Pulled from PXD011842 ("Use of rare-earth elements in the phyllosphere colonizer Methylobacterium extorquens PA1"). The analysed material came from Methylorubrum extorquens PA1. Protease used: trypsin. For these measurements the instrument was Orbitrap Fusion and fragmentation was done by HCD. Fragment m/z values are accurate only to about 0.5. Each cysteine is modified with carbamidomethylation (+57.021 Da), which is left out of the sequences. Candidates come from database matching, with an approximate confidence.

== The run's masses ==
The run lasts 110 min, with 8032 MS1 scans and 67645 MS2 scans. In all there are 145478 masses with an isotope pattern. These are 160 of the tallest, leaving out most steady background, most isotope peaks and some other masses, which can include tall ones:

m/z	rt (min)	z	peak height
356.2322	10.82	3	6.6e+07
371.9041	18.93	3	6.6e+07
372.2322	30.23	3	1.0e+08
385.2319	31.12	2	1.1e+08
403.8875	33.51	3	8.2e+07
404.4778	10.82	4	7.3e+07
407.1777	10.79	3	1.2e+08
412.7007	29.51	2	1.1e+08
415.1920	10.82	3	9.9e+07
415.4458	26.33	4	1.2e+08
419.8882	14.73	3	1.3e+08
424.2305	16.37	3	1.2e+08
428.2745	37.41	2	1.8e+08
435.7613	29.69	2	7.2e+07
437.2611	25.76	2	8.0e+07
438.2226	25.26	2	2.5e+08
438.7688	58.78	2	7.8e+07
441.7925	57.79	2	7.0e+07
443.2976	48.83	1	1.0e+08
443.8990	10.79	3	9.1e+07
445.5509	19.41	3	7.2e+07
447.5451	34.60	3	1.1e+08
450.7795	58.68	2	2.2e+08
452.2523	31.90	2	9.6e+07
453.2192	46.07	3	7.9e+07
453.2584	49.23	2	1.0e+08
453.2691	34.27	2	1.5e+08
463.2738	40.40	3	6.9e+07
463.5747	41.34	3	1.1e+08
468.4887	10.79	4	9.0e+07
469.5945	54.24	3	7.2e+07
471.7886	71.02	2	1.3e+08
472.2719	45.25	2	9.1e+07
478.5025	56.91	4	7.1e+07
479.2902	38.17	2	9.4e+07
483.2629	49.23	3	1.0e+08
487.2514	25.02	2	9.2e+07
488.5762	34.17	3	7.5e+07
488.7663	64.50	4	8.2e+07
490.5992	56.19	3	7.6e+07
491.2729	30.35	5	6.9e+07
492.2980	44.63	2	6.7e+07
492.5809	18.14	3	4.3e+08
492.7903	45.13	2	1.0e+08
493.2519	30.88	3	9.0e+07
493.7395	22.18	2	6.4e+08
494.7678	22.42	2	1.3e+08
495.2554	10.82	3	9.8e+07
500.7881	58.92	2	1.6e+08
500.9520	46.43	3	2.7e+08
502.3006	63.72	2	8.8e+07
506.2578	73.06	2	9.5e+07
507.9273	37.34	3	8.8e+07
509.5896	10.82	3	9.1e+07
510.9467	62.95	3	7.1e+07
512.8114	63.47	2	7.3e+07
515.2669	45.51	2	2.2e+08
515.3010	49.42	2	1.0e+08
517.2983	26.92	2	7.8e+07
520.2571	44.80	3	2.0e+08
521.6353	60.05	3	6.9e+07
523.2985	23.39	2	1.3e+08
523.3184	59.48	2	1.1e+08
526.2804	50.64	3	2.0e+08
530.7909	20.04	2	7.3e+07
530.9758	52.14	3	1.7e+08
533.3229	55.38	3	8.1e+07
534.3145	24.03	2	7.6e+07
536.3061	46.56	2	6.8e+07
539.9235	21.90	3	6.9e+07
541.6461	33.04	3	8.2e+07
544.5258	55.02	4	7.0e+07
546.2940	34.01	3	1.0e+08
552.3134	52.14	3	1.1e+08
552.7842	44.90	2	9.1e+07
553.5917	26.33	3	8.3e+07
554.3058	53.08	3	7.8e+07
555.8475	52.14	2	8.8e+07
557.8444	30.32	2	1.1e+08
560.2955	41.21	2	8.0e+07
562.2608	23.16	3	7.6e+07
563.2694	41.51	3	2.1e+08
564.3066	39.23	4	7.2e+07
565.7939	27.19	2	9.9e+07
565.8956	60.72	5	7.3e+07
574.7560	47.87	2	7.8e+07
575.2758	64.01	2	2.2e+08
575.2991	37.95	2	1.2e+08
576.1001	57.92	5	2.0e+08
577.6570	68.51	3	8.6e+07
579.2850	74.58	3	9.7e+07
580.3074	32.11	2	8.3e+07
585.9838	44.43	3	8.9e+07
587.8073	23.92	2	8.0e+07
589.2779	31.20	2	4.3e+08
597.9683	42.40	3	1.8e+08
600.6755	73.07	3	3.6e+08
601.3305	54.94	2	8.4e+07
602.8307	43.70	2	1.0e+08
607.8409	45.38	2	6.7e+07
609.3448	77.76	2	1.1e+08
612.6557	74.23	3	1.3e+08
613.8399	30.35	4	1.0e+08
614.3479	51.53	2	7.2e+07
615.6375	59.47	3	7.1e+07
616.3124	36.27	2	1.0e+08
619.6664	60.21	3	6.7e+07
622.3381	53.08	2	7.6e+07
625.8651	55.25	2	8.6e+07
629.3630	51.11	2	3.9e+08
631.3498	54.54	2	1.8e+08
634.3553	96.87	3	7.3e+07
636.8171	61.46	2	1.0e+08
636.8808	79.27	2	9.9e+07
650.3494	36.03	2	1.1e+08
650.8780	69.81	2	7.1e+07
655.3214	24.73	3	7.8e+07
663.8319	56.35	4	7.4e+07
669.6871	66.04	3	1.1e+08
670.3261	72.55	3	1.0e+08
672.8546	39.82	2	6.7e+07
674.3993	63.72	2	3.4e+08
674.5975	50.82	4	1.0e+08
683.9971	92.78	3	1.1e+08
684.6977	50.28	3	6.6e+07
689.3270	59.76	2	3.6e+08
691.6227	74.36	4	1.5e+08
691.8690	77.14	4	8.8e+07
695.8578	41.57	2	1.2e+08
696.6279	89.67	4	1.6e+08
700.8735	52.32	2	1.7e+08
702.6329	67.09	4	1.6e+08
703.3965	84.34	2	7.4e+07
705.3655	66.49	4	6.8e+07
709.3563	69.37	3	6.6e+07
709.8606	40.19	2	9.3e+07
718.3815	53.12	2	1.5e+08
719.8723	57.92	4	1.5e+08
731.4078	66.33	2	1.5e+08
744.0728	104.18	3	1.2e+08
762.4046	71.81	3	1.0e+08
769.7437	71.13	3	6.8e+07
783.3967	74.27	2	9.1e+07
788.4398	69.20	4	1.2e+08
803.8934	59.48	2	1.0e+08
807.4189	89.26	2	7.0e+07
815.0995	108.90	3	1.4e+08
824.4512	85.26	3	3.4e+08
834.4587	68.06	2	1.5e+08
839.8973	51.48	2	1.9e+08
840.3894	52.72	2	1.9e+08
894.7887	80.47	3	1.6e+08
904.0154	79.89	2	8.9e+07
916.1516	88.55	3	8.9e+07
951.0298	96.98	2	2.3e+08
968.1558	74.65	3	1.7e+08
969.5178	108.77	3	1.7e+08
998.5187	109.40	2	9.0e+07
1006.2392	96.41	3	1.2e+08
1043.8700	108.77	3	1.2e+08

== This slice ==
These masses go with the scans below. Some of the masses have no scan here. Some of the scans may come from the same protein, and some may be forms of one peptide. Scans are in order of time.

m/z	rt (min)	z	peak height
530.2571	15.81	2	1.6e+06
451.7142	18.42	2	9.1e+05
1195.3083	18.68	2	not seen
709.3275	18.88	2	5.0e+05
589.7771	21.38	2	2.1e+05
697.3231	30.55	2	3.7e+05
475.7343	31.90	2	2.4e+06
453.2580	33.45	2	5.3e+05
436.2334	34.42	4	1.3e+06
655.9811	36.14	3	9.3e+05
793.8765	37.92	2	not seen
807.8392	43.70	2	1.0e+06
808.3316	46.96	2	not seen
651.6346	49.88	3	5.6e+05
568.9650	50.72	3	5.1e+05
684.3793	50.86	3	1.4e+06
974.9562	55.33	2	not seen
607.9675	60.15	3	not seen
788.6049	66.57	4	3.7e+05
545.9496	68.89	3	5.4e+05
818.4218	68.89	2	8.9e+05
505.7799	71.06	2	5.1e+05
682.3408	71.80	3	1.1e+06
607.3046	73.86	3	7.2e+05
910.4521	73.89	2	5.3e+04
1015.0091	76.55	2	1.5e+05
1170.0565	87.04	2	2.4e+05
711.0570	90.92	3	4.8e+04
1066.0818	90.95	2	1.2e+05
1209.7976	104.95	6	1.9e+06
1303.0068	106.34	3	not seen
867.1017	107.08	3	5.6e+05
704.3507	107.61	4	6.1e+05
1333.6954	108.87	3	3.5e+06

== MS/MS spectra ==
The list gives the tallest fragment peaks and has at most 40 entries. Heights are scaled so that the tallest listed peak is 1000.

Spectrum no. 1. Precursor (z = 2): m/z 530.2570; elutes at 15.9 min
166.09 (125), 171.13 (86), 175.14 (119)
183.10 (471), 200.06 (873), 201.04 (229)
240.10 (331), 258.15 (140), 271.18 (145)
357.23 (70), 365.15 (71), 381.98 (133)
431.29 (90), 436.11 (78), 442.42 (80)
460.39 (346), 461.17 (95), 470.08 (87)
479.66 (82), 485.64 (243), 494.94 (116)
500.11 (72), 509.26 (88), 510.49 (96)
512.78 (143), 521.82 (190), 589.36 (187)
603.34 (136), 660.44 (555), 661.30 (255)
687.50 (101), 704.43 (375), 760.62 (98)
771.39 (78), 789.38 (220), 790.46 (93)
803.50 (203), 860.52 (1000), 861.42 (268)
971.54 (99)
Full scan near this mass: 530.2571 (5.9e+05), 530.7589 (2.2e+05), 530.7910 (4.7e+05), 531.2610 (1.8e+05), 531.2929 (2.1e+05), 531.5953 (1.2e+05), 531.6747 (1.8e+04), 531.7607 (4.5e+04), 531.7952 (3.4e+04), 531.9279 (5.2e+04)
Top hit: AQAEAEGIDR
ID confidence: 99%
Protein: 3-isopropylmalate dehydratase large subunit (leuC, B7KRK4, Methylorubrum extorquens)
Peak annotations: 860.52 -> y8; 200.06 -> b2; 660.44 -> y6; 183.10 -> b2-NH3; 460.39 -> y4; 861.42 -> y8 13C; 661.30 -> y6 13C; 789.38 -> y7; 589.36 -> y5; 271.18 -> b3; 175.14 -> y1; 494.94 -> y9(2+); 971.54 -> y9-NH3; 790.46 -> y7 13C; 771.39 -> y7-H2O

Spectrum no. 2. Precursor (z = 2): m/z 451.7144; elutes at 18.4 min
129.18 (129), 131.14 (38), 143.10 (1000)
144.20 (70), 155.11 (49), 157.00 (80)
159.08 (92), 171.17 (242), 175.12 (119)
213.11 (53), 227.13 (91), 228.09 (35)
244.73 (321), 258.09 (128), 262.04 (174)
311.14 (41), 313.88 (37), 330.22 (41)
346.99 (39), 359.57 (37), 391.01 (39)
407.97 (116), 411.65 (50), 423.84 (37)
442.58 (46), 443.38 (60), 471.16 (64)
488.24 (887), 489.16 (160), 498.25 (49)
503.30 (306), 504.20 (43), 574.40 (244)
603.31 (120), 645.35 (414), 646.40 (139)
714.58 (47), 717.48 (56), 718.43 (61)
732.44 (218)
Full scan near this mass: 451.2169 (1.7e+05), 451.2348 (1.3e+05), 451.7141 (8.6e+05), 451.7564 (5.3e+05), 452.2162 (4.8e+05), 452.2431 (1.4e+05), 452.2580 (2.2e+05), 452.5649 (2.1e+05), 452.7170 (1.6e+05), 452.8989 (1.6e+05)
Top hit: GIEDPESR
ID confidence: 99%
Protein: 3-isopropylmalate dehydratase large subunit (leuC, B7KRK4, Methylorubrum extorquens)
Peak annotations: 143.10 -> a2; 488.24 -> y4; 244.73 -> y4(2+); 171.17 -> b2; 732.44 -> y6; 262.04 -> y2; 489.16 -> y4 13C; 603.31 -> y5; 175.12 -> y1; 471.16 -> y4-NH3

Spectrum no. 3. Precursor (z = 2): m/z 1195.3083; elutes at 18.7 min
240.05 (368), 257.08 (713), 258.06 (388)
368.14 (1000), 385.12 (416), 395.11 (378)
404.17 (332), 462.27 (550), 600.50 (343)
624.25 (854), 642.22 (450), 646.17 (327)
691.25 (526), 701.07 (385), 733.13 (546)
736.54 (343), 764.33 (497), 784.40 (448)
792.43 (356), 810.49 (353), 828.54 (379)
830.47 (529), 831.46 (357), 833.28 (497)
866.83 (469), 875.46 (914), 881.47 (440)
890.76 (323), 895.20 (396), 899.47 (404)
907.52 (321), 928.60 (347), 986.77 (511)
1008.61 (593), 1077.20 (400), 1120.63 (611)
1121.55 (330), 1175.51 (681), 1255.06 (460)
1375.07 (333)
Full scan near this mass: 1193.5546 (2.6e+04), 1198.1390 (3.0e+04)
Top hit: unidentified

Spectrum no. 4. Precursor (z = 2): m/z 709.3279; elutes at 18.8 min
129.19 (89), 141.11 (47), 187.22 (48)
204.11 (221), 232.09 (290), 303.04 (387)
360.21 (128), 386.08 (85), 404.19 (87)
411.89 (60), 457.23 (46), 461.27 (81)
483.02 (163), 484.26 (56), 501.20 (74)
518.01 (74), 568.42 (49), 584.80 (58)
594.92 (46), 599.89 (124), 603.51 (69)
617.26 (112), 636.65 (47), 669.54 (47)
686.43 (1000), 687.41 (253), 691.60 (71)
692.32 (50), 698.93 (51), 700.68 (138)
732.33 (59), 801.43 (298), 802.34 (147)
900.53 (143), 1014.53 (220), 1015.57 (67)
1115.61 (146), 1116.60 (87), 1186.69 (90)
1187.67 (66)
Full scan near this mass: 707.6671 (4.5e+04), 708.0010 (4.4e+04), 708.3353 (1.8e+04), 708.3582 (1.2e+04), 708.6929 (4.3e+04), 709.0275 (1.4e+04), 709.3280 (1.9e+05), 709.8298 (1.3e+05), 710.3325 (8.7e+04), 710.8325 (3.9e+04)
Top hit: CAATNVDPQTGQR
ID confidence: 99%
Protein: MOSC domain-containing protein (KEC54_13175, A0AAX3WLF3, Methylorubrum extorquens)
Peak annotations: 686.43 -> y6; 303.04 -> b3; 801.43 -> y7; 232.09 -> b2; 687.41 -> y6 13C; 204.11 -> a2; 1014.53 -> y9; 802.34 -> y7 13C; 1115.61 -> y10; 900.53 -> y8; 700.68 -> parent-H2O(2+); 360.21 -> y3; 617.26 -> b6; 1186.69 -> y11; 404.19 -> b4; 1116.60 -> y10 13C; 386.08 -> b4-H2O; 461.27 -> y4; 501.20 -> b5-NH3; 1015.57 -> y9 13C; 1187.67 -> y11 13C; 732.33 -> b7; 584.80 -> y11-H2O(2+)

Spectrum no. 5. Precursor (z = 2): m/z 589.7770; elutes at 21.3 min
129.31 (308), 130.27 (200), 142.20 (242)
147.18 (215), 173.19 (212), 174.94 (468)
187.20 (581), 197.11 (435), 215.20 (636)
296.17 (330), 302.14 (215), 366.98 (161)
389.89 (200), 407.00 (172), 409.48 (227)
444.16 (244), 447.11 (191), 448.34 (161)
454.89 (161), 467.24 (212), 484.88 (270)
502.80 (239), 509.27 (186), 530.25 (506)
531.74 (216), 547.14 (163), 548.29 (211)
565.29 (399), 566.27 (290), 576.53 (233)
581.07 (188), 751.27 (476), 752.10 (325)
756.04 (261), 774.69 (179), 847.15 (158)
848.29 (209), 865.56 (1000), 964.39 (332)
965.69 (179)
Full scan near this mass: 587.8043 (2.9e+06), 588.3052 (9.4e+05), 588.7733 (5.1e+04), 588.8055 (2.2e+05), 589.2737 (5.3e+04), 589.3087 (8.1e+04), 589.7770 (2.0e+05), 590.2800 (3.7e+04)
Top hit: LTVNGETCER
ID confidence: 99%
Protein: Sulfur carrier protein ThiS (thiS, A0AAX3WJR9, Methylorubrum extorquens)
Peak annotations: 865.56 -> y7; 215.20 -> b2; 187.20 -> a2; 751.27 -> y6; 174.94 -> y1; 197.11 -> b2-H2O; 565.29 -> y4; 964.39 -> y8; 296.17 -> b3-H2O; 467.24 -> b5-H2O; 848.29 -> y7-NH3; 447.11 -> y3-NH3; 581.07 -> parent-H2O(2+); 547.14 -> y4-H2O

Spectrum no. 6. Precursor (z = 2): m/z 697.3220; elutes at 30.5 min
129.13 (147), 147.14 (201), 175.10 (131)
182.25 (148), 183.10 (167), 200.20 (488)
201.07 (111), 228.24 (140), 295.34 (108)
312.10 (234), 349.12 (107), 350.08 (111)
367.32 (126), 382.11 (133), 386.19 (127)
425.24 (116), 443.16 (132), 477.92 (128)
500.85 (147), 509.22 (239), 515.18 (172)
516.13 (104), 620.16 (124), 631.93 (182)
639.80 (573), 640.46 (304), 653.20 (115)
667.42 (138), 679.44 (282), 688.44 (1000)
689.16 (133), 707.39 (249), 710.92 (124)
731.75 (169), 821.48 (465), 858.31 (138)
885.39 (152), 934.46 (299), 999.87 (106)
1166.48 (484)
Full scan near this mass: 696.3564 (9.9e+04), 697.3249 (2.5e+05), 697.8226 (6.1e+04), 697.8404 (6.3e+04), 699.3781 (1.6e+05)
Top hit: QVTMLNSGESGDR
ID confidence: 99%
Protein: Cell envelope integrity EipB family protein (KEC54_26970, A0AAX3WHH1, Methylorubrum extorquens)
Peak annotations: 688.44 -> parent-H2O(2+); 200.20 -> a2; 1166.48 -> y11; 821.48 -> y8; 934.46 -> y9; 707.39 -> y7; 312.10 -> b3-NH3; 228.24 -> b2; 443.16 -> b4-NH3; 175.10 -> y1

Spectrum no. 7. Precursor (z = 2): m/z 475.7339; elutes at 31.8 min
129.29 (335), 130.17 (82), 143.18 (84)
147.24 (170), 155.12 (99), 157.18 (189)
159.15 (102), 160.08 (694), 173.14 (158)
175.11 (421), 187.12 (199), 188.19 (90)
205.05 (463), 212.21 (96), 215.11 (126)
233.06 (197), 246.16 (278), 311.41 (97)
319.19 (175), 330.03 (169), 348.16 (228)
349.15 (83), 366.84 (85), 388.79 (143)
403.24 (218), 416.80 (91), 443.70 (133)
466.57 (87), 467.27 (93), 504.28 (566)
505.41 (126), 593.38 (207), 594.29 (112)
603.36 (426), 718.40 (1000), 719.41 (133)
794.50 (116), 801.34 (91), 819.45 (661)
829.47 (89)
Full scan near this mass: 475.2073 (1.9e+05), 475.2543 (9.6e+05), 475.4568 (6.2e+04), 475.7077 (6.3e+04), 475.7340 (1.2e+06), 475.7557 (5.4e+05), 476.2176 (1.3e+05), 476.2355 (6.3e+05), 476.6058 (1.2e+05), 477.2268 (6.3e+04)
Top hit: MTDVTLDR
ID confidence: 99%
Protein: 3-isopropylmalate dehydratase large subunit (leuC, B7KRK4, Methylorubrum extorquens)
Peak annotations: 718.40 -> y6; 819.45 -> y7; 504.28 -> y4; 205.05 -> a2; 603.36 -> y5; 175.11 -> y1; 348.16 -> b3; 403.24 -> y3; 233.06 -> b2; 157.18 -> y1-H2O; 330.03 -> b3-H2O; 719.41 -> y6 13C; 505.41 -> y4 13C; 215.11 -> b2-H2O

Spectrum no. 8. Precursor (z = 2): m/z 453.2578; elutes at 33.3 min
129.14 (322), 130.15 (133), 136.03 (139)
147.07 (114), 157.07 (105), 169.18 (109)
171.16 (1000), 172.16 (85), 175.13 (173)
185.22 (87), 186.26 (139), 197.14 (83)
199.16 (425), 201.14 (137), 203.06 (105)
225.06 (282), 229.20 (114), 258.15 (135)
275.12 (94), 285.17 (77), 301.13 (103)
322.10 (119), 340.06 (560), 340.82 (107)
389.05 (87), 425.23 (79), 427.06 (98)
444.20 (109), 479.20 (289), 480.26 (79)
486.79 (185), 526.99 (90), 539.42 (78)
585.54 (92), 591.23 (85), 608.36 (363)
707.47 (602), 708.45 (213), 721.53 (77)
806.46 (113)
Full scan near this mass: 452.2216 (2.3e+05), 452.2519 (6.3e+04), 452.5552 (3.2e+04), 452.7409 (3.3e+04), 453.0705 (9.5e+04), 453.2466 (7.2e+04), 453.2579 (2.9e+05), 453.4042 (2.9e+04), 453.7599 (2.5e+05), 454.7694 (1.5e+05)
Top hit: VVVEGFQK
ID confidence: 99%
Protein: Efflux transporter periplasmic adaptor subunit (BK022_21470, A0A1S1NWL6, Methylorubrum extorquens)
Peak annotations: 171.16 -> a2; 707.47 -> y6; 199.16 -> b2; 608.36 -> y5; 129.14 -> y1-H2O; 479.20 -> y4; 708.45 -> y6 13C; 258.15 -> y2-NH3; 147.07 -> y1; 806.46 -> y7; 444.20 -> parent-H2O(2+); 275.12 -> y2; 480.26 -> y4 13C

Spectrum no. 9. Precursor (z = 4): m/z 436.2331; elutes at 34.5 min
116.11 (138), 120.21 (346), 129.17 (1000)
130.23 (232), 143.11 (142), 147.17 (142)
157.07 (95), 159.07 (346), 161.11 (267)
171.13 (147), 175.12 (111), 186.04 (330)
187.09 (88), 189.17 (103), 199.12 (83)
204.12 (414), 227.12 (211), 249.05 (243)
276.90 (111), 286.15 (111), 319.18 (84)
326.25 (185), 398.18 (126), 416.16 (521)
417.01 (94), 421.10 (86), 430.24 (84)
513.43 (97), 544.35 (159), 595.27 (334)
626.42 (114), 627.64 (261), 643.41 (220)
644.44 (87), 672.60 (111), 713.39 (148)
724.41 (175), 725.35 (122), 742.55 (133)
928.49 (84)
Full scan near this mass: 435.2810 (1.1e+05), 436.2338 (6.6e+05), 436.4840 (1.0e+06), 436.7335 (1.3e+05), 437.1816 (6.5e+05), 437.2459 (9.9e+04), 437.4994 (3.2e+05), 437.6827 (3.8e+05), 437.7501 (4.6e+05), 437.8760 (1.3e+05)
Top hit: TSDGKPEVWVVKPDGK
ID confidence: 99%
Protein: Efflux transporter periplasmic adaptor subunit (BK022_21470, A0A1S1NWL6, Methylorubrum extorquens)
Peak annotations: 129.17 -> y1-H2O; 416.16 -> y4; 204.12 -> y2; 159.07 -> imm(W); 161.11 -> a2; 627.64 -> y11(2+); 643.41 -> y6; 544.35 -> y5; 171.13 -> b2-H2O; 147.17 -> y1; 742.55 -> y7; 626.42 -> y6-NH3; 286.15 -> b3-H2O; 189.17 -> b2; 417.01 -> y4 13C; 644.44 -> y6 13C; 928.49 -> y8; 319.18 -> y3

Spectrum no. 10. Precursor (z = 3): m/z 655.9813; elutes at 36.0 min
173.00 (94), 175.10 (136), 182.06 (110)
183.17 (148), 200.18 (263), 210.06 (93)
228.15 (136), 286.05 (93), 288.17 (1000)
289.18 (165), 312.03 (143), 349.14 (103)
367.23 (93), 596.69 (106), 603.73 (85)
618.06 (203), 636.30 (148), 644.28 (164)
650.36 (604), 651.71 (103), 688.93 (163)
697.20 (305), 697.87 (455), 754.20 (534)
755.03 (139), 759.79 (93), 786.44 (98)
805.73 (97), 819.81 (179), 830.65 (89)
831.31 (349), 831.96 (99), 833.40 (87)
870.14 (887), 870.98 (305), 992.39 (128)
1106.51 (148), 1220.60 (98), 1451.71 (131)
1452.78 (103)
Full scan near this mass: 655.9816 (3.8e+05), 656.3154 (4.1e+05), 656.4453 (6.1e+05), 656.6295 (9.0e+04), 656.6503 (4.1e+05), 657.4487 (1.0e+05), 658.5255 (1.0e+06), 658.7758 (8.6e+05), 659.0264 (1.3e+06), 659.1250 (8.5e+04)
Top hit: QVTMLNSGESGDRTSDLR
ID confidence: 90%
Protein: Cell envelope integrity EipB family protein (KEC54_26970, A0AAX3WHH1, Methylorubrum extorquens)
Peak annotations: 288.17 -> y2; 870.14 -> y16(2+); 650.36 -> parent-H2O(3+); 754.20 -> y14(2+); 831.31 -> b8; 697.20 -> y13(2+); 200.18 -> a2; 819.81 -> y15(2+); 312.03 -> b3-NH3; 175.10 -> y1; 228.15 -> b2; 596.69 -> y11(2+); 210.06 -> b2-H2O

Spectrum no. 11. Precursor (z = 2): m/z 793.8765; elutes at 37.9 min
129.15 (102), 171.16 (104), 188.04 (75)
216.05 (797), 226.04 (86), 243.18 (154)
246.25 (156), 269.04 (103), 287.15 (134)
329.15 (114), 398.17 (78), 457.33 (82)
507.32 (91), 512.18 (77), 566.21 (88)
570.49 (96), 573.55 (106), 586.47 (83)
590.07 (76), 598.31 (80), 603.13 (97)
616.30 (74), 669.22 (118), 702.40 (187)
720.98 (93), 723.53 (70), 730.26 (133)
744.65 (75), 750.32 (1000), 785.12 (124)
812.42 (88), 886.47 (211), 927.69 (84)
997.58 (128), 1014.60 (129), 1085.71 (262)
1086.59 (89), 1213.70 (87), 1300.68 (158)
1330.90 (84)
Top hit: NTASQAQYDTAFAAK
ID confidence: 99%
Protein: Efflux transporter periplasmic adaptor subunit (BK022_21470, A0A1S1NWL6, Methylorubrum extorquens)
Peak annotations: 216.05 -> b2; 1085.71 -> y10; 886.47 -> y8; 1300.68 -> y12; 287.15 -> b3; 1014.60 -> y9; 997.58 -> y9-NH3; 785.12 -> parent-H2O(2+); 269.04 -> b3-H2O; 129.15 -> y1-H2O; 507.32 -> y5; 1086.59 -> y10 13C; 1213.70 -> y11; 598.31 -> y11-H2O(2+); 188.04 -> a2; 723.53 -> y7

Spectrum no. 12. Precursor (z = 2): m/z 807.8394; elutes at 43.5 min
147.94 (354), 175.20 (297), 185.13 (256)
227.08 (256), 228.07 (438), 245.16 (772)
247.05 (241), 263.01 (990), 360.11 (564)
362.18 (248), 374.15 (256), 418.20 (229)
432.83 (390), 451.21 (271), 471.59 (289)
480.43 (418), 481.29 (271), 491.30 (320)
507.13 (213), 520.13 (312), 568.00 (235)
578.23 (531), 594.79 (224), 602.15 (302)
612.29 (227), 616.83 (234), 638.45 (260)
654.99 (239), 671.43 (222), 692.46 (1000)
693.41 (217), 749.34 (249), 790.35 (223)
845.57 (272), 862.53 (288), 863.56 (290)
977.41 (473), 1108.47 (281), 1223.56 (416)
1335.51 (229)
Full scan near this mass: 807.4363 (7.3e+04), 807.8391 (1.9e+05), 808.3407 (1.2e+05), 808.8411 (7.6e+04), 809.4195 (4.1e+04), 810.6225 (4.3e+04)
Top hit: INGGHVNGLDMDEDE
ID confidence: 99%
Protein: Integration host factor subunit alpha (ihfA, A9W4E5, Methylorubrum extorquens)
Peak annotations: 692.46 -> b7; 263.01 -> y2; 578.23 -> b6; 977.41 -> b10; 228.07 -> b2; 1223.56 -> b12; 147.94 -> y1; 862.53 -> b9; 1108.47 -> b11; 451.21 -> a5; 374.15 -> y3-H2O; 749.34 -> b8; 1335.51 -> b13-NH3; 612.29 -> b12(2+); 693.41 -> b7 13C; 507.13 -> y4

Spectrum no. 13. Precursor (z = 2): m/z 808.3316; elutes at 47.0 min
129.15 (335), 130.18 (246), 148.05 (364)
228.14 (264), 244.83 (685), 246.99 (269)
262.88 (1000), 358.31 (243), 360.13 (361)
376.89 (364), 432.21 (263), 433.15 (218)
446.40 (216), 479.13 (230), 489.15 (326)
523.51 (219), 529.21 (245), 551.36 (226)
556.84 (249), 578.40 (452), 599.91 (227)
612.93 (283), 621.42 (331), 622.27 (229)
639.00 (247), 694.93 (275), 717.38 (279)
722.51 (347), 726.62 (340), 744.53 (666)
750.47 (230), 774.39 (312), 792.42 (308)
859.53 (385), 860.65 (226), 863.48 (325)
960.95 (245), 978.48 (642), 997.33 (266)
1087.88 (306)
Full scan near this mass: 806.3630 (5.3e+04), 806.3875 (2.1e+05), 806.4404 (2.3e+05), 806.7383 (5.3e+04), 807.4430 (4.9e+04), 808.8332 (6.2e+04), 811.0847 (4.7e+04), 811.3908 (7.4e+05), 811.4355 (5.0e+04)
Against scan 12, the neutral mass is about 0.98 Da heavier. The peaks in common include scan 12's b2, b6 and y1.
Top hit: INGGHVN[Deamidated]GLDMDEDE
ID confidence: 95%
Protein: Integration host factor subunit alpha (ihfA, A9W4E5, Methylorubrum extorquens)
Peak annotations: 978.48 -> b10; 578.40 -> b6; 148.05 -> y1; 863.48 -> b9; 612.93 -> b12(2+); 694.93 -> y13(2+); 228.14 -> b2; 432.21 -> b9(2+); 479.13 -> b5; 750.47 -> b8

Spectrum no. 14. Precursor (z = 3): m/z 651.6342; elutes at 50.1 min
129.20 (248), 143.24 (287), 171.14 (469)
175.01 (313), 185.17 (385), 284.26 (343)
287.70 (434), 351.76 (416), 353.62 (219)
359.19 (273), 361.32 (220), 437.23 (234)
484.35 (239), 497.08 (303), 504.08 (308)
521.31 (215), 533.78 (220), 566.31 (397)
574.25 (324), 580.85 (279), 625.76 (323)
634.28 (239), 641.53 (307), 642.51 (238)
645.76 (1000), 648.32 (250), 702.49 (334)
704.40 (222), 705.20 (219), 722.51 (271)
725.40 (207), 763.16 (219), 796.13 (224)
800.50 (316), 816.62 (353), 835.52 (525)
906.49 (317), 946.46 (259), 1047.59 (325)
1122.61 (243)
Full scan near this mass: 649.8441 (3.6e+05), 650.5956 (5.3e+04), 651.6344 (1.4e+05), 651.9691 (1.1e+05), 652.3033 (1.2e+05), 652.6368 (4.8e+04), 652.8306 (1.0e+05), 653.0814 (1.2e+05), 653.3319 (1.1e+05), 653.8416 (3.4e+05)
Top hit: RYWESLATDEGAHFDR
ID confidence: 99%
Protein: 3-isopropylmalate dehydratase large subunit (leuC, B7KRK4, Methylorubrum extorquens)
Peak annotations: 835.52 -> b6; 287.70 -> y4(2+); 351.76 -> y6(2+); 702.49 -> y6; 1047.59 -> y9; 574.25 -> y4; 906.49 -> b7; 175.01 -> y1; 722.51 -> b5; 946.46 -> y8; 129.20 -> a1; 1122.61 -> b9; 437.23 -> y3; 704.40 -> b5-H2O

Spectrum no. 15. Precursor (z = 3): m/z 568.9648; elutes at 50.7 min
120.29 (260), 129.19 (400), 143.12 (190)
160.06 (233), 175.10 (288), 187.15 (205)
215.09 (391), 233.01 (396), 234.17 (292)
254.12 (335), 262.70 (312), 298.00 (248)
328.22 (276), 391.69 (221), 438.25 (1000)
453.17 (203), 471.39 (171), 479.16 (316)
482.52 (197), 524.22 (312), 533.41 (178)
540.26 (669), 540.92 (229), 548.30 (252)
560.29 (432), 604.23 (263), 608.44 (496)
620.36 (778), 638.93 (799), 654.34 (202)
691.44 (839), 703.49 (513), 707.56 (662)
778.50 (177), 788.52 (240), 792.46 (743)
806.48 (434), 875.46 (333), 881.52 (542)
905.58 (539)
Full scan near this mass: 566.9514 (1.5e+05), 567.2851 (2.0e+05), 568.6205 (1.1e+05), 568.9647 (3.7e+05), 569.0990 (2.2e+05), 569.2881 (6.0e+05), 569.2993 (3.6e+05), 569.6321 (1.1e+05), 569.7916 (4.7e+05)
Compared with scan 8, the neutral mass is about 799.37 Da heavier. Recurring here: that scan's y4, y5, y6 and y7.
Top hit: EGLEGGEKVVVEGFQK
ID confidence: 99%
Protein: Efflux transporter periplasmic adaptor subunit (BK022_21470, A0A1S1NWL6, Methylorubrum extorquens)
Peak annotations: 638.93 -> y12(2+); 707.56 -> y6; 905.58 -> y8; 703.49 -> y13(2+); 608.44 -> y5; 806.48 -> y7; 129.19 -> y1-H2O; 479.16 -> y4; 120.29 -> imm(F); 788.52 -> y15(2+) or y7-H2O; 391.69 -> b8-H2O(2+); 187.15 -> b2; 453.17 -> y8(2+); 654.34 -> b7-H2O

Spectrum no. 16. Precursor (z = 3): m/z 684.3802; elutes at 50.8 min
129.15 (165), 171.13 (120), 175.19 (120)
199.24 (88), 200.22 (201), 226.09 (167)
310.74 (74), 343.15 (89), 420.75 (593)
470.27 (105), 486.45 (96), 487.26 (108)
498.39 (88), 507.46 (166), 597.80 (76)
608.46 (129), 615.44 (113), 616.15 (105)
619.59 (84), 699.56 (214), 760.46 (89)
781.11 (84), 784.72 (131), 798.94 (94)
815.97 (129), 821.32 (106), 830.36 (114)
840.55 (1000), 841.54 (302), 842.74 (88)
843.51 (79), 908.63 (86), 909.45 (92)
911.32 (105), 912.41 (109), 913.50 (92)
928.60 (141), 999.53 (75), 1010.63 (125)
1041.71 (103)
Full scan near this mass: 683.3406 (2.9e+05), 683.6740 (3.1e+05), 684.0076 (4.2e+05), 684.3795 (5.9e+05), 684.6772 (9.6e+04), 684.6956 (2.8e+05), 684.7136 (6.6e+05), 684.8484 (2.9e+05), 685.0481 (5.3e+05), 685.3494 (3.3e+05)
Top hit: IKQGIDSDAIAVPQQAIQR
ID confidence: 99%
Protein: Efflux transporter periplasmic adaptor subunit (BK022_21470, A0A1S1NWL6, Methylorubrum extorquens)
Peak annotations: 840.55 -> y7; 420.75 -> y7(2+); 928.60 -> b9; 1010.63 -> y9; 175.19 -> y1; 615.44 -> y5; 487.26 -> y4; 470.27 -> y4-NH3 or y8(2+); 1041.71 -> b10

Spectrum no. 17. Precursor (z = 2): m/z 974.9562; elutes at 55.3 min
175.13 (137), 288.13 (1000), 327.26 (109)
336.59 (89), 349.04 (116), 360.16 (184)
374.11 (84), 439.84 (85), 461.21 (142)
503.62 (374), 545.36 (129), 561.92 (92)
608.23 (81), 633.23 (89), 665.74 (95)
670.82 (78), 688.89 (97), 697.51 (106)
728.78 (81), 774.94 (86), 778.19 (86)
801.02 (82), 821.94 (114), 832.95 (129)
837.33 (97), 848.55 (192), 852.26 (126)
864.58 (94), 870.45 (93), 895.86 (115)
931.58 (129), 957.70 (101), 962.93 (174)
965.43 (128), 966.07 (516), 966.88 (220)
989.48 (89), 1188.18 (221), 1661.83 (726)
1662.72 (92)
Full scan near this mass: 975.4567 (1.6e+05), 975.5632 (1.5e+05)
Compared with scan 10, this peptide measures about 17.02 Da lighter. Recurring here: that scan's y1, y2 and y13(2+).
Top hit: [Gln->pyro-Glu]-QVTMLNSGESGDRTSDLR
ID confidence: 90%
Protein: Cell envelope integrity EipB family protein (KEC54_26970, A0AAX3WHH1, Methylorubrum extorquens)
Peak annotations: 288.13 -> y2; 1661.83 -> b16; 966.07 -> parent-H2O(2+); 503.62 -> y9(2+); 175.13 -> y1; 697.51 -> y13(2+); 1662.72 -> b16 13C; 989.48 -> y9-NH3; 670.82 -> b13-H2O(2+)

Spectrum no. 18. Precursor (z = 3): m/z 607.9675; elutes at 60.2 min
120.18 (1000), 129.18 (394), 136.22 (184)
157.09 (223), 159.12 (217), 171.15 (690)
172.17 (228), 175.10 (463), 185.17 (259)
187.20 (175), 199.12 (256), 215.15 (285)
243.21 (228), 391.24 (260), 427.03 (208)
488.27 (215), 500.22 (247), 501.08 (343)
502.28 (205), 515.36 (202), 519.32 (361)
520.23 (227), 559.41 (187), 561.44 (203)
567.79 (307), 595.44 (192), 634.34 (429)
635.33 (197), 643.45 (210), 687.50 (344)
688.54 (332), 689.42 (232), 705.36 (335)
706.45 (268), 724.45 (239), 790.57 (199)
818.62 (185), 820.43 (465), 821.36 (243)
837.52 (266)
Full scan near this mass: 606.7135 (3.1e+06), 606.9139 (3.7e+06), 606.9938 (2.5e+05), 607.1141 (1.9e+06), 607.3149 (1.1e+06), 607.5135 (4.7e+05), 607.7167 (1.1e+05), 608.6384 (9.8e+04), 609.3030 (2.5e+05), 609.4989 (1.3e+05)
Top hit: ELEKIELFDADQSER
ID confidence: 99%
Protein: AsmA family protein (KEC54_01355, A0AAX3WFV3, Methylorubrum extorquens)
Peak annotations: 120.18 -> imm(F); 820.43 -> y7; 175.10 -> y1; 634.34 -> y5; 519.32 -> y4; 705.36 -> y6; 215.15 -> a2; 837.52 -> b7-H2O; 391.24 -> y3; 500.22 -> b4; 821.36 -> y7 13C; 724.45 -> b6-H2O; 243.21 -> b2; 157.09 -> y1-H2O; 643.45 -> b11-H2O(2+); 790.57 -> y13(2+); 635.33 -> y5 13C; 559.41 -> b9(2+)

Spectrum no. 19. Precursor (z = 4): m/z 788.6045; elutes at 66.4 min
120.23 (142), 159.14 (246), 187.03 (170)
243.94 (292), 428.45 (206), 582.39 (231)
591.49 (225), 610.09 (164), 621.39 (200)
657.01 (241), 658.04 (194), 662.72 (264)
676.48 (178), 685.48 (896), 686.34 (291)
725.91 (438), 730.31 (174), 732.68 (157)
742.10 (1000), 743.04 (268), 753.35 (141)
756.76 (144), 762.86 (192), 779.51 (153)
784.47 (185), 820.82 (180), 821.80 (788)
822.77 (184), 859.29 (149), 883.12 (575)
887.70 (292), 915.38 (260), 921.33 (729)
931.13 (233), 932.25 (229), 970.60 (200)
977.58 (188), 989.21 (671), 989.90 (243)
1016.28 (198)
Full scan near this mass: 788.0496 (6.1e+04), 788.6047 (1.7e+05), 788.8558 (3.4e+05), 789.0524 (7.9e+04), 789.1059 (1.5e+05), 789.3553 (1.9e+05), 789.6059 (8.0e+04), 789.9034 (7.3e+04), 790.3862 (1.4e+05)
Top hit: DAGFDWREPGCSMCLGMNPDKLRPGER
ID confidence: 99%
Protein: 3-isopropylmalate dehydratase large subunit (leuC, B7KRK4, Methylorubrum extorquens)
Peak annotations: 742.10 -> y13(2+); 685.48 -> y12(2+); 821.80 -> y14(2+); 921.33 -> y23(3+); 989.21 -> y25(3+); 883.12 -> y22(3+) or b15-H2O(2+); 725.91 -> y19(3+); 243.94 -> b3; 887.70 -> y15(2+); 159.14 -> imm(W); 657.01 -> y11(2+); 931.13 -> y16(2+); 591.49 -> y10(2+); 428.45 -> y7(2+); 970.60 -> y8; 977.58 -> b8 or b17-NH3(2+); 784.47 -> parent-H2O(4+); 820.82 -> y21(3+); 187.03 -> b2; 120.23 -> imm(F)

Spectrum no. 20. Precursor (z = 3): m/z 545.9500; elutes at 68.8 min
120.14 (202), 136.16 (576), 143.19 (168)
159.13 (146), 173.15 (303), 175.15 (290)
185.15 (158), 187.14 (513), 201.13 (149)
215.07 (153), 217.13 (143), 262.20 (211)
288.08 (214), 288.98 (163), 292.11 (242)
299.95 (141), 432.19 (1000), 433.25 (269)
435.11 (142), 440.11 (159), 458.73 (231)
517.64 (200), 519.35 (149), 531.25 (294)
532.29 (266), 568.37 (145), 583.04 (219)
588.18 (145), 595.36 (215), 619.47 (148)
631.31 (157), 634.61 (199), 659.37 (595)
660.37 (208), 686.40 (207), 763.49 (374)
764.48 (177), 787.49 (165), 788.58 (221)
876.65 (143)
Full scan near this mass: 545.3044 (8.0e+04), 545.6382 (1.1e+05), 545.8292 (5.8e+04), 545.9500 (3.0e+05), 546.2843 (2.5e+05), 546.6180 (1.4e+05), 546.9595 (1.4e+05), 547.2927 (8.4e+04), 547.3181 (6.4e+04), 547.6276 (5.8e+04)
Top hit: ADLSEAVYQQVGLSR
ID confidence: 99%
Protein: Integration host factor subunit alpha (ihfA, A9W4E5, Methylorubrum extorquens)
Peak annotations: 432.19 -> y4; 659.37 -> y6; 136.16 -> imm(Y); 187.14 -> b2; 531.25 -> y5; 175.15 -> y1; 433.25 -> y4 13C; 262.20 -> y2; 660.37 -> y6 13C; 686.40 -> b7; 787.49 -> y7; 631.31 -> b12(2+); 159.13 -> a2

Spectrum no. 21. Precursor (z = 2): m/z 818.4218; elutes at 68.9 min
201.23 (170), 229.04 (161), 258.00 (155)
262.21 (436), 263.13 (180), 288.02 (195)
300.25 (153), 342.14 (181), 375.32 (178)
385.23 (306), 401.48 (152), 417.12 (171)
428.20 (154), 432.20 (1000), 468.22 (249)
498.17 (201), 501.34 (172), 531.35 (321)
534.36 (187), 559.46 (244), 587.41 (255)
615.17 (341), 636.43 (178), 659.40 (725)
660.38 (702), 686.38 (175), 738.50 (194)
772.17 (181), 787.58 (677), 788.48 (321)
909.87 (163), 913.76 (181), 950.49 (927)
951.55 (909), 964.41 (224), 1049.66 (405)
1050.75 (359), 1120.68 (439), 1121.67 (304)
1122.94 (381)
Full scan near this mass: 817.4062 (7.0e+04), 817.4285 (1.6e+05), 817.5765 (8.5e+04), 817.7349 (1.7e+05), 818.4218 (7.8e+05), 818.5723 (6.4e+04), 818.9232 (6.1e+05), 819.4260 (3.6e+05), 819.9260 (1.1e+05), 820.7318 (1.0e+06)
The same neutral mass as scan 20, in a different charge state and at about the same time. Recurring here: that scan's b7, y2, y4, y5, y6 and y7.
Top hit: ADLSEAVYQQVGLSR
ID confidence: 99%
Protein: Integration host factor subunit alpha (ihfA, A9W4E5, Methylorubrum extorquens)
Peak annotations: 432.20 -> y4; 950.49 -> y8; 659.40 -> y6; 787.58 -> y7; 1120.68 -> y10; 262.21 -> y2; 1049.66 -> y9; 531.35 -> y5; 788.48 -> y7 13C; 1121.67 -> y10 13C; 587.41 -> b6; 498.17 -> b5-H2O; 375.32 -> y3; 686.38 -> b7; 300.25 -> b3

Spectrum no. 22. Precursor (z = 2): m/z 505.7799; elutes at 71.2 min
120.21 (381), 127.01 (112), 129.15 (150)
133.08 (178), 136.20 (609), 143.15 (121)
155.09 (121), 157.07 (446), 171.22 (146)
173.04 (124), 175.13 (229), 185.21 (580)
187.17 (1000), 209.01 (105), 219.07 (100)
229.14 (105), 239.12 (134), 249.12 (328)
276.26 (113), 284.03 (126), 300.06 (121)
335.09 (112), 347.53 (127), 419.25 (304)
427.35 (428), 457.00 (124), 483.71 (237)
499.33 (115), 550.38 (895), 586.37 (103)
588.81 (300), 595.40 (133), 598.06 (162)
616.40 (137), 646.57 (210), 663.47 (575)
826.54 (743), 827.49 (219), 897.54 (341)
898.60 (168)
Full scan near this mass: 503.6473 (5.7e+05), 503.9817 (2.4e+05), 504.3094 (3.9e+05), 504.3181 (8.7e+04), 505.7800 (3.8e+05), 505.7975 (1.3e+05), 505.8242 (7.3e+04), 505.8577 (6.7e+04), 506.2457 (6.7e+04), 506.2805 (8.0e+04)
Top hit: IAYLMLMR
ID confidence: 99%
Protein: MOSC domain-containing protein (KEC54_13175, A0AAX3WLF3, Methylorubrum extorquens)
Peak annotations: 550.38 -> y4; 826.54 -> y6; 136.20 -> imm(Y); 185.21 -> b2; 663.47 -> y5; 157.07 -> a2 or y1-H2O; 897.54 -> y7; 419.25 -> y3; 175.13 -> y1; 827.49 -> y6 13C; 898.60 -> y7 13C

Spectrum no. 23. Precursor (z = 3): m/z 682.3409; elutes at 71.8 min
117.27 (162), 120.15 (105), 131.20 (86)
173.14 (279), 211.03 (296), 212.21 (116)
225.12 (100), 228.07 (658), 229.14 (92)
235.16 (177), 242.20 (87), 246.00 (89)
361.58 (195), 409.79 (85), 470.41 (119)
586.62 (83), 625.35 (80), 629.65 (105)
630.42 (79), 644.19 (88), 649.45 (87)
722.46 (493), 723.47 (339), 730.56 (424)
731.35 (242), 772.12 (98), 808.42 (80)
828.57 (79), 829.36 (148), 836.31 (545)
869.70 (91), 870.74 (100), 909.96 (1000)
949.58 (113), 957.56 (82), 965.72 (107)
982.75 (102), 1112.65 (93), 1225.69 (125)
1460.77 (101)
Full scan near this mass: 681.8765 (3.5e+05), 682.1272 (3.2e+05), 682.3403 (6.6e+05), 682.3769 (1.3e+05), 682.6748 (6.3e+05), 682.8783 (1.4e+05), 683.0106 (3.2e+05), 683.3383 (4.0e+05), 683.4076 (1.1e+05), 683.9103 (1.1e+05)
Top hit: VQFPNPHNELFPGMYVR
ID confidence: 99%
Protein: Efflux transporter periplasmic adaptor subunit (BK022_21470, A0A1S1NWL6, Methylorubrum extorquens)
Peak annotations: 228.07 -> b2; 836.31 -> y14(2+); 722.46 -> y6; 730.56 -> y12(2+); 1225.69 -> y10; 120.15 -> imm(F); 982.75 -> y8; 1460.77 -> b13-NH3; 869.70 -> y7; 649.45 -> y16(3+); 625.35 -> y5

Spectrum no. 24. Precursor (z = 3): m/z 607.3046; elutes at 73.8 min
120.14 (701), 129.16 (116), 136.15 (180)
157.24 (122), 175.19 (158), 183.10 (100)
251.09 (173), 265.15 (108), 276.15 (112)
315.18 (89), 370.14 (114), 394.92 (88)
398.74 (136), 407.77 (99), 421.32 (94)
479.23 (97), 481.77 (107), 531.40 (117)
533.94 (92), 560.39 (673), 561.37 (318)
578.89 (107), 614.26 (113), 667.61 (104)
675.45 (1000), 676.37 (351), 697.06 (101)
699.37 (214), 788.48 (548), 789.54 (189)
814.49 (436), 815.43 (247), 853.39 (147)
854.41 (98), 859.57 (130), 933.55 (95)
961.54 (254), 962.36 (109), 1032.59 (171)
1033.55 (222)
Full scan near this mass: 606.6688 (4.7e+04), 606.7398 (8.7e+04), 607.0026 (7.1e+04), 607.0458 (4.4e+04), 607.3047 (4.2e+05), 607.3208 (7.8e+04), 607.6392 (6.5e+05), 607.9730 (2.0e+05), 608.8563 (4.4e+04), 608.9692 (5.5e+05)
Top hit: LHLDYGDFAIDGNLTR
ID confidence: 99%
Protein: Cell envelope integrity EipB family protein (KEC54_26970, A0AAX3WHH1, Methylorubrum extorquens)
Peak annotations: 675.45 -> y6; 120.14 -> imm(F); 560.39 -> y5; 788.48 -> y7; 814.49 -> b7; 676.37 -> y6 13C; 961.54 -> b8; 815.43 -> b7 13C; 699.37 -> b6; 789.54 -> y7 13C; 136.15 -> imm(Y); 251.09 -> b2; 1032.59 -> b9; 175.19 -> y1; 859.57 -> y8; 157.24 -> y1-H2O; 276.15 -> y2; 962.36 -> b8 13C; 407.77 -> b7(2+); 479.23 -> b4; 421.32 -> y8-H2O(2+); 394.92 -> y7(2+)

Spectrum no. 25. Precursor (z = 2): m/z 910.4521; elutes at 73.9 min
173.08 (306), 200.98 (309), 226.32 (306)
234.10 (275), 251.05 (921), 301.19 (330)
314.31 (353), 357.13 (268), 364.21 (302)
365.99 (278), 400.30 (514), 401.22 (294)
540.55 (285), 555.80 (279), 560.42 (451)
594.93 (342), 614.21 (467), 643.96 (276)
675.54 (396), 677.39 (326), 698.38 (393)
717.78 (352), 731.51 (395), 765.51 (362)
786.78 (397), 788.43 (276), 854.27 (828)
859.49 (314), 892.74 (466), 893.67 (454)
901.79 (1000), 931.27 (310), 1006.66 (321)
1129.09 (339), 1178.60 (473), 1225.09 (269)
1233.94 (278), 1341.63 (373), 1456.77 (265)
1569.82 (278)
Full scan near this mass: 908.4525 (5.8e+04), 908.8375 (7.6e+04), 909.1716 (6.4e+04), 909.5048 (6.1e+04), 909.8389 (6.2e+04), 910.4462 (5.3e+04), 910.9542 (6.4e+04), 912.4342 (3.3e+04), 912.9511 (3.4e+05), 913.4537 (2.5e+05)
Same neutral mass as scan 24, in a different charge state and at about the same time. Recurring here: that scan's b2, y5, y6, y7 and y8.
Top hit: LHLDYGDFAIDGNLTR
ID confidence: 99%
Protein: Cell envelope integrity EipB family protein (KEC54_26970, A0AAX3WHH1, Methylorubrum extorquens)
Peak annotations: 901.79 -> parent-H2O(2+); 251.05 -> b2; 854.27 -> y15(2+); 1178.60 -> y11; 560.42 -> y5; 675.54 -> y6; 1341.63 -> y12; 1006.66 -> y9; 859.49 -> y8; 364.21 -> b3; 1569.82 -> y14; 788.43 -> y7; 234.10 -> b2-NH3; 1456.77 -> y13

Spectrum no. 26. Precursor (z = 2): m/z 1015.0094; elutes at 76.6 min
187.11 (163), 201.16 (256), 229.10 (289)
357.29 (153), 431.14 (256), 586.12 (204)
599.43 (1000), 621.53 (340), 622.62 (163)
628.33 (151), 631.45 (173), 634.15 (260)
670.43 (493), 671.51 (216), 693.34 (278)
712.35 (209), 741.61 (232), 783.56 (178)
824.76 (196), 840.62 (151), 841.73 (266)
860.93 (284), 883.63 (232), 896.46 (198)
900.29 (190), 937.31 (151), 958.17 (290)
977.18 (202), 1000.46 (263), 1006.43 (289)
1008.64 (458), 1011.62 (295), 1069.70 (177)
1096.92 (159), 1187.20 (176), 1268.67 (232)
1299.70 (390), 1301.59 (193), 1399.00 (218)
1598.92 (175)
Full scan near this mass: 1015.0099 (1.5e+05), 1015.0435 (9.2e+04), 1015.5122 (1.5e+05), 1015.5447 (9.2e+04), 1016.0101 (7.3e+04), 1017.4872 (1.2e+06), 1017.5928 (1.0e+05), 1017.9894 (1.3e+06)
Top hit: DLSDVTVETNDGLAPEVVR
ID confidence: 99%
Protein: Protein-L-isoaspartate O-methyltransferase (KEC54_23710, A0AAX3WFA4, Methylorubrum extorquens)
Peak annotations: 599.43 -> y5; 670.43 -> y6; 1299.70 -> y12; 229.10 -> b2; 201.16 -> a2; 431.14 -> b4; 741.61 -> y14-H2O(2+); 671.51 -> y6 13C; 712.35 -> b7-H2O; 586.12 -> y11(2+); 783.56 -> y7; 1069.70 -> y10; 1598.92 -> y15; 631.45 -> b6; 840.62 -> y8

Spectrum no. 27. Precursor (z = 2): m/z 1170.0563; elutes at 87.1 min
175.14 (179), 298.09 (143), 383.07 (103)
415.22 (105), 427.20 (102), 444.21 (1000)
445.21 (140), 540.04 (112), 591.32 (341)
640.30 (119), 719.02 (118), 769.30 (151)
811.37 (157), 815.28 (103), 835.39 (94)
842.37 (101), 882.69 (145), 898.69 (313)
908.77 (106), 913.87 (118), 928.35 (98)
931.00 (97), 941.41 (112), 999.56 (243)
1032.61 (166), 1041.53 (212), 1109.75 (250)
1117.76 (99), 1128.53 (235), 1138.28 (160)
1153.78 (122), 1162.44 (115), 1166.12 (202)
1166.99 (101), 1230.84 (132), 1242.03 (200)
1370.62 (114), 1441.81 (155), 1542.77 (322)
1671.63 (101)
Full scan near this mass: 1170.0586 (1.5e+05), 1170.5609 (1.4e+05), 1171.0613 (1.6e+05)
Top hit: GLSPEALETAELETSGYFPGDR
ID confidence: 99%
Protein: MOSC domain-containing protein (KEC54_13175, A0AAX3WLF3, Methylorubrum extorquens)
Peak annotations: 444.21 -> y4; 591.32 -> y5; 1542.77 -> y14; 898.69 -> b9 or y8; 999.56 -> y9; 1128.53 -> y10; 1041.53 -> y19(2+); 175.14 -> y1; 1032.61 -> y19-H2O(2+); 811.37 -> y7; 1441.81 -> y13 or b14; 769.30 -> a8; 445.21 -> y4 13C; 640.30 -> a7; 1370.62 -> y12; 941.41 -> a10; 427.20 -> y4-NH3; 1671.63 -> y15

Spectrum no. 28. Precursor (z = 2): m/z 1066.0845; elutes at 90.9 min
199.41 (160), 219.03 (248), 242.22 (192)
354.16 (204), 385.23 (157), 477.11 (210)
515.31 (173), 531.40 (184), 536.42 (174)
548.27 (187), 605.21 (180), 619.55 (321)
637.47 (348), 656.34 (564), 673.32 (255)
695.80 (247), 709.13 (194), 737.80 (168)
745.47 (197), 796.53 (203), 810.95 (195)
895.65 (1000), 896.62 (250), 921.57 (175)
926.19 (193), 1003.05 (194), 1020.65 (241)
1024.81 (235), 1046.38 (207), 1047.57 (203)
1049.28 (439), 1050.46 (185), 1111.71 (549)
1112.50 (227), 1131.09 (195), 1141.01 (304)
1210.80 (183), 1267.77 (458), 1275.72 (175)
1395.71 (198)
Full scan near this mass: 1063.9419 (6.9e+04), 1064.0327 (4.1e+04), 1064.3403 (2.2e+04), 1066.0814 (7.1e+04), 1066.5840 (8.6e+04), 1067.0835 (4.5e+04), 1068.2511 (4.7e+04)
Top hit: SLFFAAVQGVSEPAAPTALVR
ID confidence: 90%
Protein: Murein endopeptidase K (Mchl_2978, B7KQQ2, Methylorubrum extorquens)
Peak annotations: 895.65 -> y9; 656.34 -> y6; 1111.71 -> y11; 1267.77 -> y13; 637.47 -> b6; 619.55 -> b6-H2O; 896.62 -> y9 13C; 1020.65 -> b10; 1024.81 -> y10; 1395.71 -> y14; 1210.80 -> y12; 921.57 -> b9

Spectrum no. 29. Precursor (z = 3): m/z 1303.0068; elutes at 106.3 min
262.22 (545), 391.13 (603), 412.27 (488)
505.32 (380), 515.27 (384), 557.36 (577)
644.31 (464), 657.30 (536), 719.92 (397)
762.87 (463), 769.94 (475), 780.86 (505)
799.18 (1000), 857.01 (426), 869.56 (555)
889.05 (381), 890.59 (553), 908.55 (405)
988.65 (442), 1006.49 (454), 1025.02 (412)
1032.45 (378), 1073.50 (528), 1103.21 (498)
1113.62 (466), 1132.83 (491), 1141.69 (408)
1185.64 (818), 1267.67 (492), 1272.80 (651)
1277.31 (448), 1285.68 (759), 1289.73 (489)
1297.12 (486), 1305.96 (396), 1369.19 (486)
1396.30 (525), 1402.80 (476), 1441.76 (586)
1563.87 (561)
Top hit: no peptide assigned

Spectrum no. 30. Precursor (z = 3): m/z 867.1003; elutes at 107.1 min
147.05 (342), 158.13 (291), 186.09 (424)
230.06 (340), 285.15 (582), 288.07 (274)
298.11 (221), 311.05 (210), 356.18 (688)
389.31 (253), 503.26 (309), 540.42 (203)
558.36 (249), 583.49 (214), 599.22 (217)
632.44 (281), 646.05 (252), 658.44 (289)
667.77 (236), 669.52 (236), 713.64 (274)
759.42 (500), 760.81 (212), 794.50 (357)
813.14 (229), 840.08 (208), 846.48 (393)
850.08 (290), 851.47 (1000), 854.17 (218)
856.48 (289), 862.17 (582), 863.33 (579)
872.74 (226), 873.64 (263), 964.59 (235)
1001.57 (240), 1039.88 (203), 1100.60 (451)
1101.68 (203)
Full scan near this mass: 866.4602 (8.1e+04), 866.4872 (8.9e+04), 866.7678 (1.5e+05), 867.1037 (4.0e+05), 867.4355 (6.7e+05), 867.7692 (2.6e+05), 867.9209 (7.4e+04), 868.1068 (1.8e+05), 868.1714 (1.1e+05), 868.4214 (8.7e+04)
Top hit: ADAAAGTESGEAPAEVADILQELTLR at M+1
ID confidence: 55%
Protein: N-acetylmuramoyl-L-alanine amidase (TK0001_1886, A0A2N9AMB9, Methylorubrum extorquens), if the peptide is right
Peak annotations: 759.42 -> y6; 1100.60 -> y9; 230.06 -> a3; 158.13 -> y1-NH3; 288.07 -> y2; 389.31 -> y3; 558.36 -> b7; 872.74 -> y7; 311.05 -> b4-H2O; 1039.88 -> b22-H2O(2+); 1101.68 -> y9 13C

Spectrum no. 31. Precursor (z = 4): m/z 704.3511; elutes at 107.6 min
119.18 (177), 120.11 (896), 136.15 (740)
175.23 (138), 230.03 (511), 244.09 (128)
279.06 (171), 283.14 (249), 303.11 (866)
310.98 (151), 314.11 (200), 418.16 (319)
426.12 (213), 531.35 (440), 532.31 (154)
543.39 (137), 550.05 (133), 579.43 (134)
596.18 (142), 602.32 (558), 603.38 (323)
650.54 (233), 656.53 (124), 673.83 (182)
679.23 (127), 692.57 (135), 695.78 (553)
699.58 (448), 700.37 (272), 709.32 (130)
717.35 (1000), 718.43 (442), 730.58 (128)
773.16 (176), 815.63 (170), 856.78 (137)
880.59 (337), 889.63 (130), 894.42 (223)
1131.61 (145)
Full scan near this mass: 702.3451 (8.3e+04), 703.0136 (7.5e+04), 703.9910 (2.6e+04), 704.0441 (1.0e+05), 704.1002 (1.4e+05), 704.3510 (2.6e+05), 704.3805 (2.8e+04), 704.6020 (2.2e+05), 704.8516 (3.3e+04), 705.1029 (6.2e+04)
Top hit: TQLEALAENVRDFGIEFYDALDQR at M+1
ID confidence: 98%
Protein: 3-isopropylmalate dehydratase large subunit (leuC, B7KRK4, Methylorubrum extorquens)
Peak annotations: 717.35 -> y6; 120.11 -> imm(F); 303.11 -> y2; 136.15 -> imm(Y); 602.32 -> y5; 230.03 -> b2; 699.58 -> parent-H2O(4+); 718.43 -> y6 13C; 531.35 -> y4; 880.59 -> y7; 418.16 -> y3; 894.42 -> b16(2+); 773.16 -> b14(2+); 532.31 -> y4 13C; 175.23 -> y1; 543.39 -> b5; 709.32 -> b7-H2O; 656.53 -> b6

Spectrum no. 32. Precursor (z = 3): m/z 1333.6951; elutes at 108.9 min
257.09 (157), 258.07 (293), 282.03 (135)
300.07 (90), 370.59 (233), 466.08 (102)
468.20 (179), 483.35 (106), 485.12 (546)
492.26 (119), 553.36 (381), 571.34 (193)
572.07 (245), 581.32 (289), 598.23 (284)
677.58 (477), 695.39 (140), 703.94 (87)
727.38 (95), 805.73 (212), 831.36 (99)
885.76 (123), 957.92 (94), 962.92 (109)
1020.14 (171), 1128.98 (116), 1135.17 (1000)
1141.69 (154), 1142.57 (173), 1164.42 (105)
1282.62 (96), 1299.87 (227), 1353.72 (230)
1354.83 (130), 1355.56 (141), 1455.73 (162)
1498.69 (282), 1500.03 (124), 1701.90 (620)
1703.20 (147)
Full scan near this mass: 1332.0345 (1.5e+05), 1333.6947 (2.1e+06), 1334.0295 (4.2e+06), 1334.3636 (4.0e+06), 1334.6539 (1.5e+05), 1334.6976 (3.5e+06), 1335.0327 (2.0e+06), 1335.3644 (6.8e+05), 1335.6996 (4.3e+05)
Top hit: LDAANLPPLVSWGTSPEDIVSILGTVPDPAQIADENKR
ID confidence: 90%
Protein: 3-isopropylmalate dehydratase large subunit (leuC, B7KRK4, Methylorubrum extorquens)
Peak annotations: 485.12 -> b5; 677.58 -> y12(2+); 581.32 -> b6-NH3; 598.23 -> b6; 1498.69 -> y28(2+); 1353.72 -> y12; 571.34 -> y10(2+); 468.20 -> b5-NH3; 1141.69 -> y10; 695.39 -> b7; 282.03 -> b3-H2O; 1354.83 -> y12 13C; 962.92 -> y18(2+); 1282.62 -> y24(2+); 300.07 -> b3

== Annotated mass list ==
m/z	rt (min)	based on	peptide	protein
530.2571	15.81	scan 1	AQAEAEGIDR	leuC
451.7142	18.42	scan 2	GIEDPESR	leuC
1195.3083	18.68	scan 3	unlabelled	-
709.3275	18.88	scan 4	CAATNVDPQTGQR	MOSC domain-containing protein (A0AAX3WLF3)
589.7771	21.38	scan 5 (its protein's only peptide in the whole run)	LTVNGETCER	thiS (rests on one peptide)
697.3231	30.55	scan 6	QVTMLNSGESGDR	Cell envelope integrity EipB family protein (A0AAX3WHH1)
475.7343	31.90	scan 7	MTDVTLDR	leuC
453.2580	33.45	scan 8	VVVEGFQK	Efflux transporter periplasmic adaptor subunit (A0A1S1NWL6)
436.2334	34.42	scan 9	TSDGKPEVWVVKPDGK	Efflux transporter periplasmic adaptor subunit (A0A1S1NWL6)
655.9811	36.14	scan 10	QVTMLNSGESGDRTSDLR	Cell envelope integrity EipB family protein (A0AAX3WHH1)
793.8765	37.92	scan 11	NTASQAQYDTAFAAK	Efflux transporter periplasmic adaptor subunit (A0A1S1NWL6)
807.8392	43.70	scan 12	INGGHVNGLDMDEDE	ihfA
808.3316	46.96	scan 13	INGGHVN[Deamidated]GLDMDEDE	ihfA
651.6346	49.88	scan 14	RYWESLATDEGAHFDR	leuC
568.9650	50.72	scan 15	EGLEGGEKVVVEGFQK	Efflux transporter periplasmic adaptor subunit (A0A1S1NWL6)
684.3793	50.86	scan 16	IKQGIDSDAIAVPQQAIQR	Efflux transporter periplasmic adaptor subunit (A0A1S1NWL6)
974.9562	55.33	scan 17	[Gln->pyro-Glu]-QVTMLNSGESGDRTSDLR	Cell envelope integrity EipB family protein (A0AAX3WHH1)
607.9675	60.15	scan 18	ELEKIELFDADQSER	AsmA family protein (A0AAX3WFV3)
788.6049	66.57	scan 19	DAGFDWREPGCSMCLGMNPDKLRPGER	leuC
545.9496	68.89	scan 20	ADLSEAVYQQVGLSR	ihfA
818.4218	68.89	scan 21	ADLSEAVYQQVGLSR	ihfA
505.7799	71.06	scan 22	IAYLMLMR	MOSC domain-containing protein (A0AAX3WLF3)
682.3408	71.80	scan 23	VQFPNPHNELFPGMYVR	Efflux transporter periplasmic adaptor subunit (A0A1S1NWL6)
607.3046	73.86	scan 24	LHLDYGDFAIDGNLTR	Cell envelope integrity EipB family protein (A0AAX3WHH1)
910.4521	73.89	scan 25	LHLDYGDFAIDGNLTR	Cell envelope integrity EipB family protein (A0AAX3WHH1)
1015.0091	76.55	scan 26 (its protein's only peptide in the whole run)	DLSDVTVETNDGLAPEVVR	Protein-L-isoaspartate O-methyltransferase (A0AAX3WFA4) (rests on one peptide)
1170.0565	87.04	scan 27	GLSPEALETAELETSGYFPGDR	MOSC domain-containing protein (A0AAX3WLF3)
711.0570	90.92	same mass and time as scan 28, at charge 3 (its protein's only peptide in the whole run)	SLFFAAVQGVSEPAAPTALVR	Murein endopeptidase K (B7KQQ2) (rests on one peptide)
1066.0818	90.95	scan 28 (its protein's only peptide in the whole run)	SLFFAAVQGVSEPAAPTALVR	Murein endopeptidase K (B7KQQ2) (rests on one peptide)
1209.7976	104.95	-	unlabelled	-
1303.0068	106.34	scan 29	unlabelled	-
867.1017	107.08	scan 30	ADAAAGTESGEAPAEVADILQELTLR at M+1 (uncertain)	N-acetylmuramoyl-L-alanine amidase (A0A2N9AMB9), if the peptide is right
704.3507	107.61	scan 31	TQLEALAENVRDFGIEFYDALDQR at M+1	leuC
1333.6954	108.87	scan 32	LDAANLPPLVSWGTSPEDIVSILGTVPDPAQIADENKR	leuC

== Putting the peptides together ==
- Scans 1, 2, 7, 14, 19, 31 and 32: 7 peptides of 3-isopropylmalate dehydratase large subunit (leuC, B7KRK4, Methylorubrum extorquens). These scans cover residues 75-106, 262-277, 281-318, 336-343, 386-395 and 399-425 of its 469 residues.
- Scans 4, 22 and 27: 3 peptides of MOSC domain-containing protein (KEC54_13175, A0AAX3WLF3, Methylorubrum extorquens). These scans cover residues 19-40, 62-69 and 207-219 of its 258 residues.
- Scans 6, 10, 17, 24 and 25: 3 peptides of Cell envelope integrity EipB family protein (KEC54_26970, A0AAX3WHH1, Methylorubrum extorquens). These scans cover residues 81-98 and 257-272 of its 288 residues.
- Scans 8, 9, 11, 15, 16 and 23: 6 peptides of Efflux transporter periplasmic adaptor subunit (BK022_21470, A0A1S1NWL6, Methylorubrum extorquens). These scans cover residues 154-168, 297-313, 316-350 and 370-385 of its 441 residues.
- Scans 12, 13, 20 and 21: 2 peptides of Integration host factor subunit alpha (ihfA, A9W4E5, Methylorubrum extorquens). These scans cover residues 9-23 and 94-108 of its 108 residues.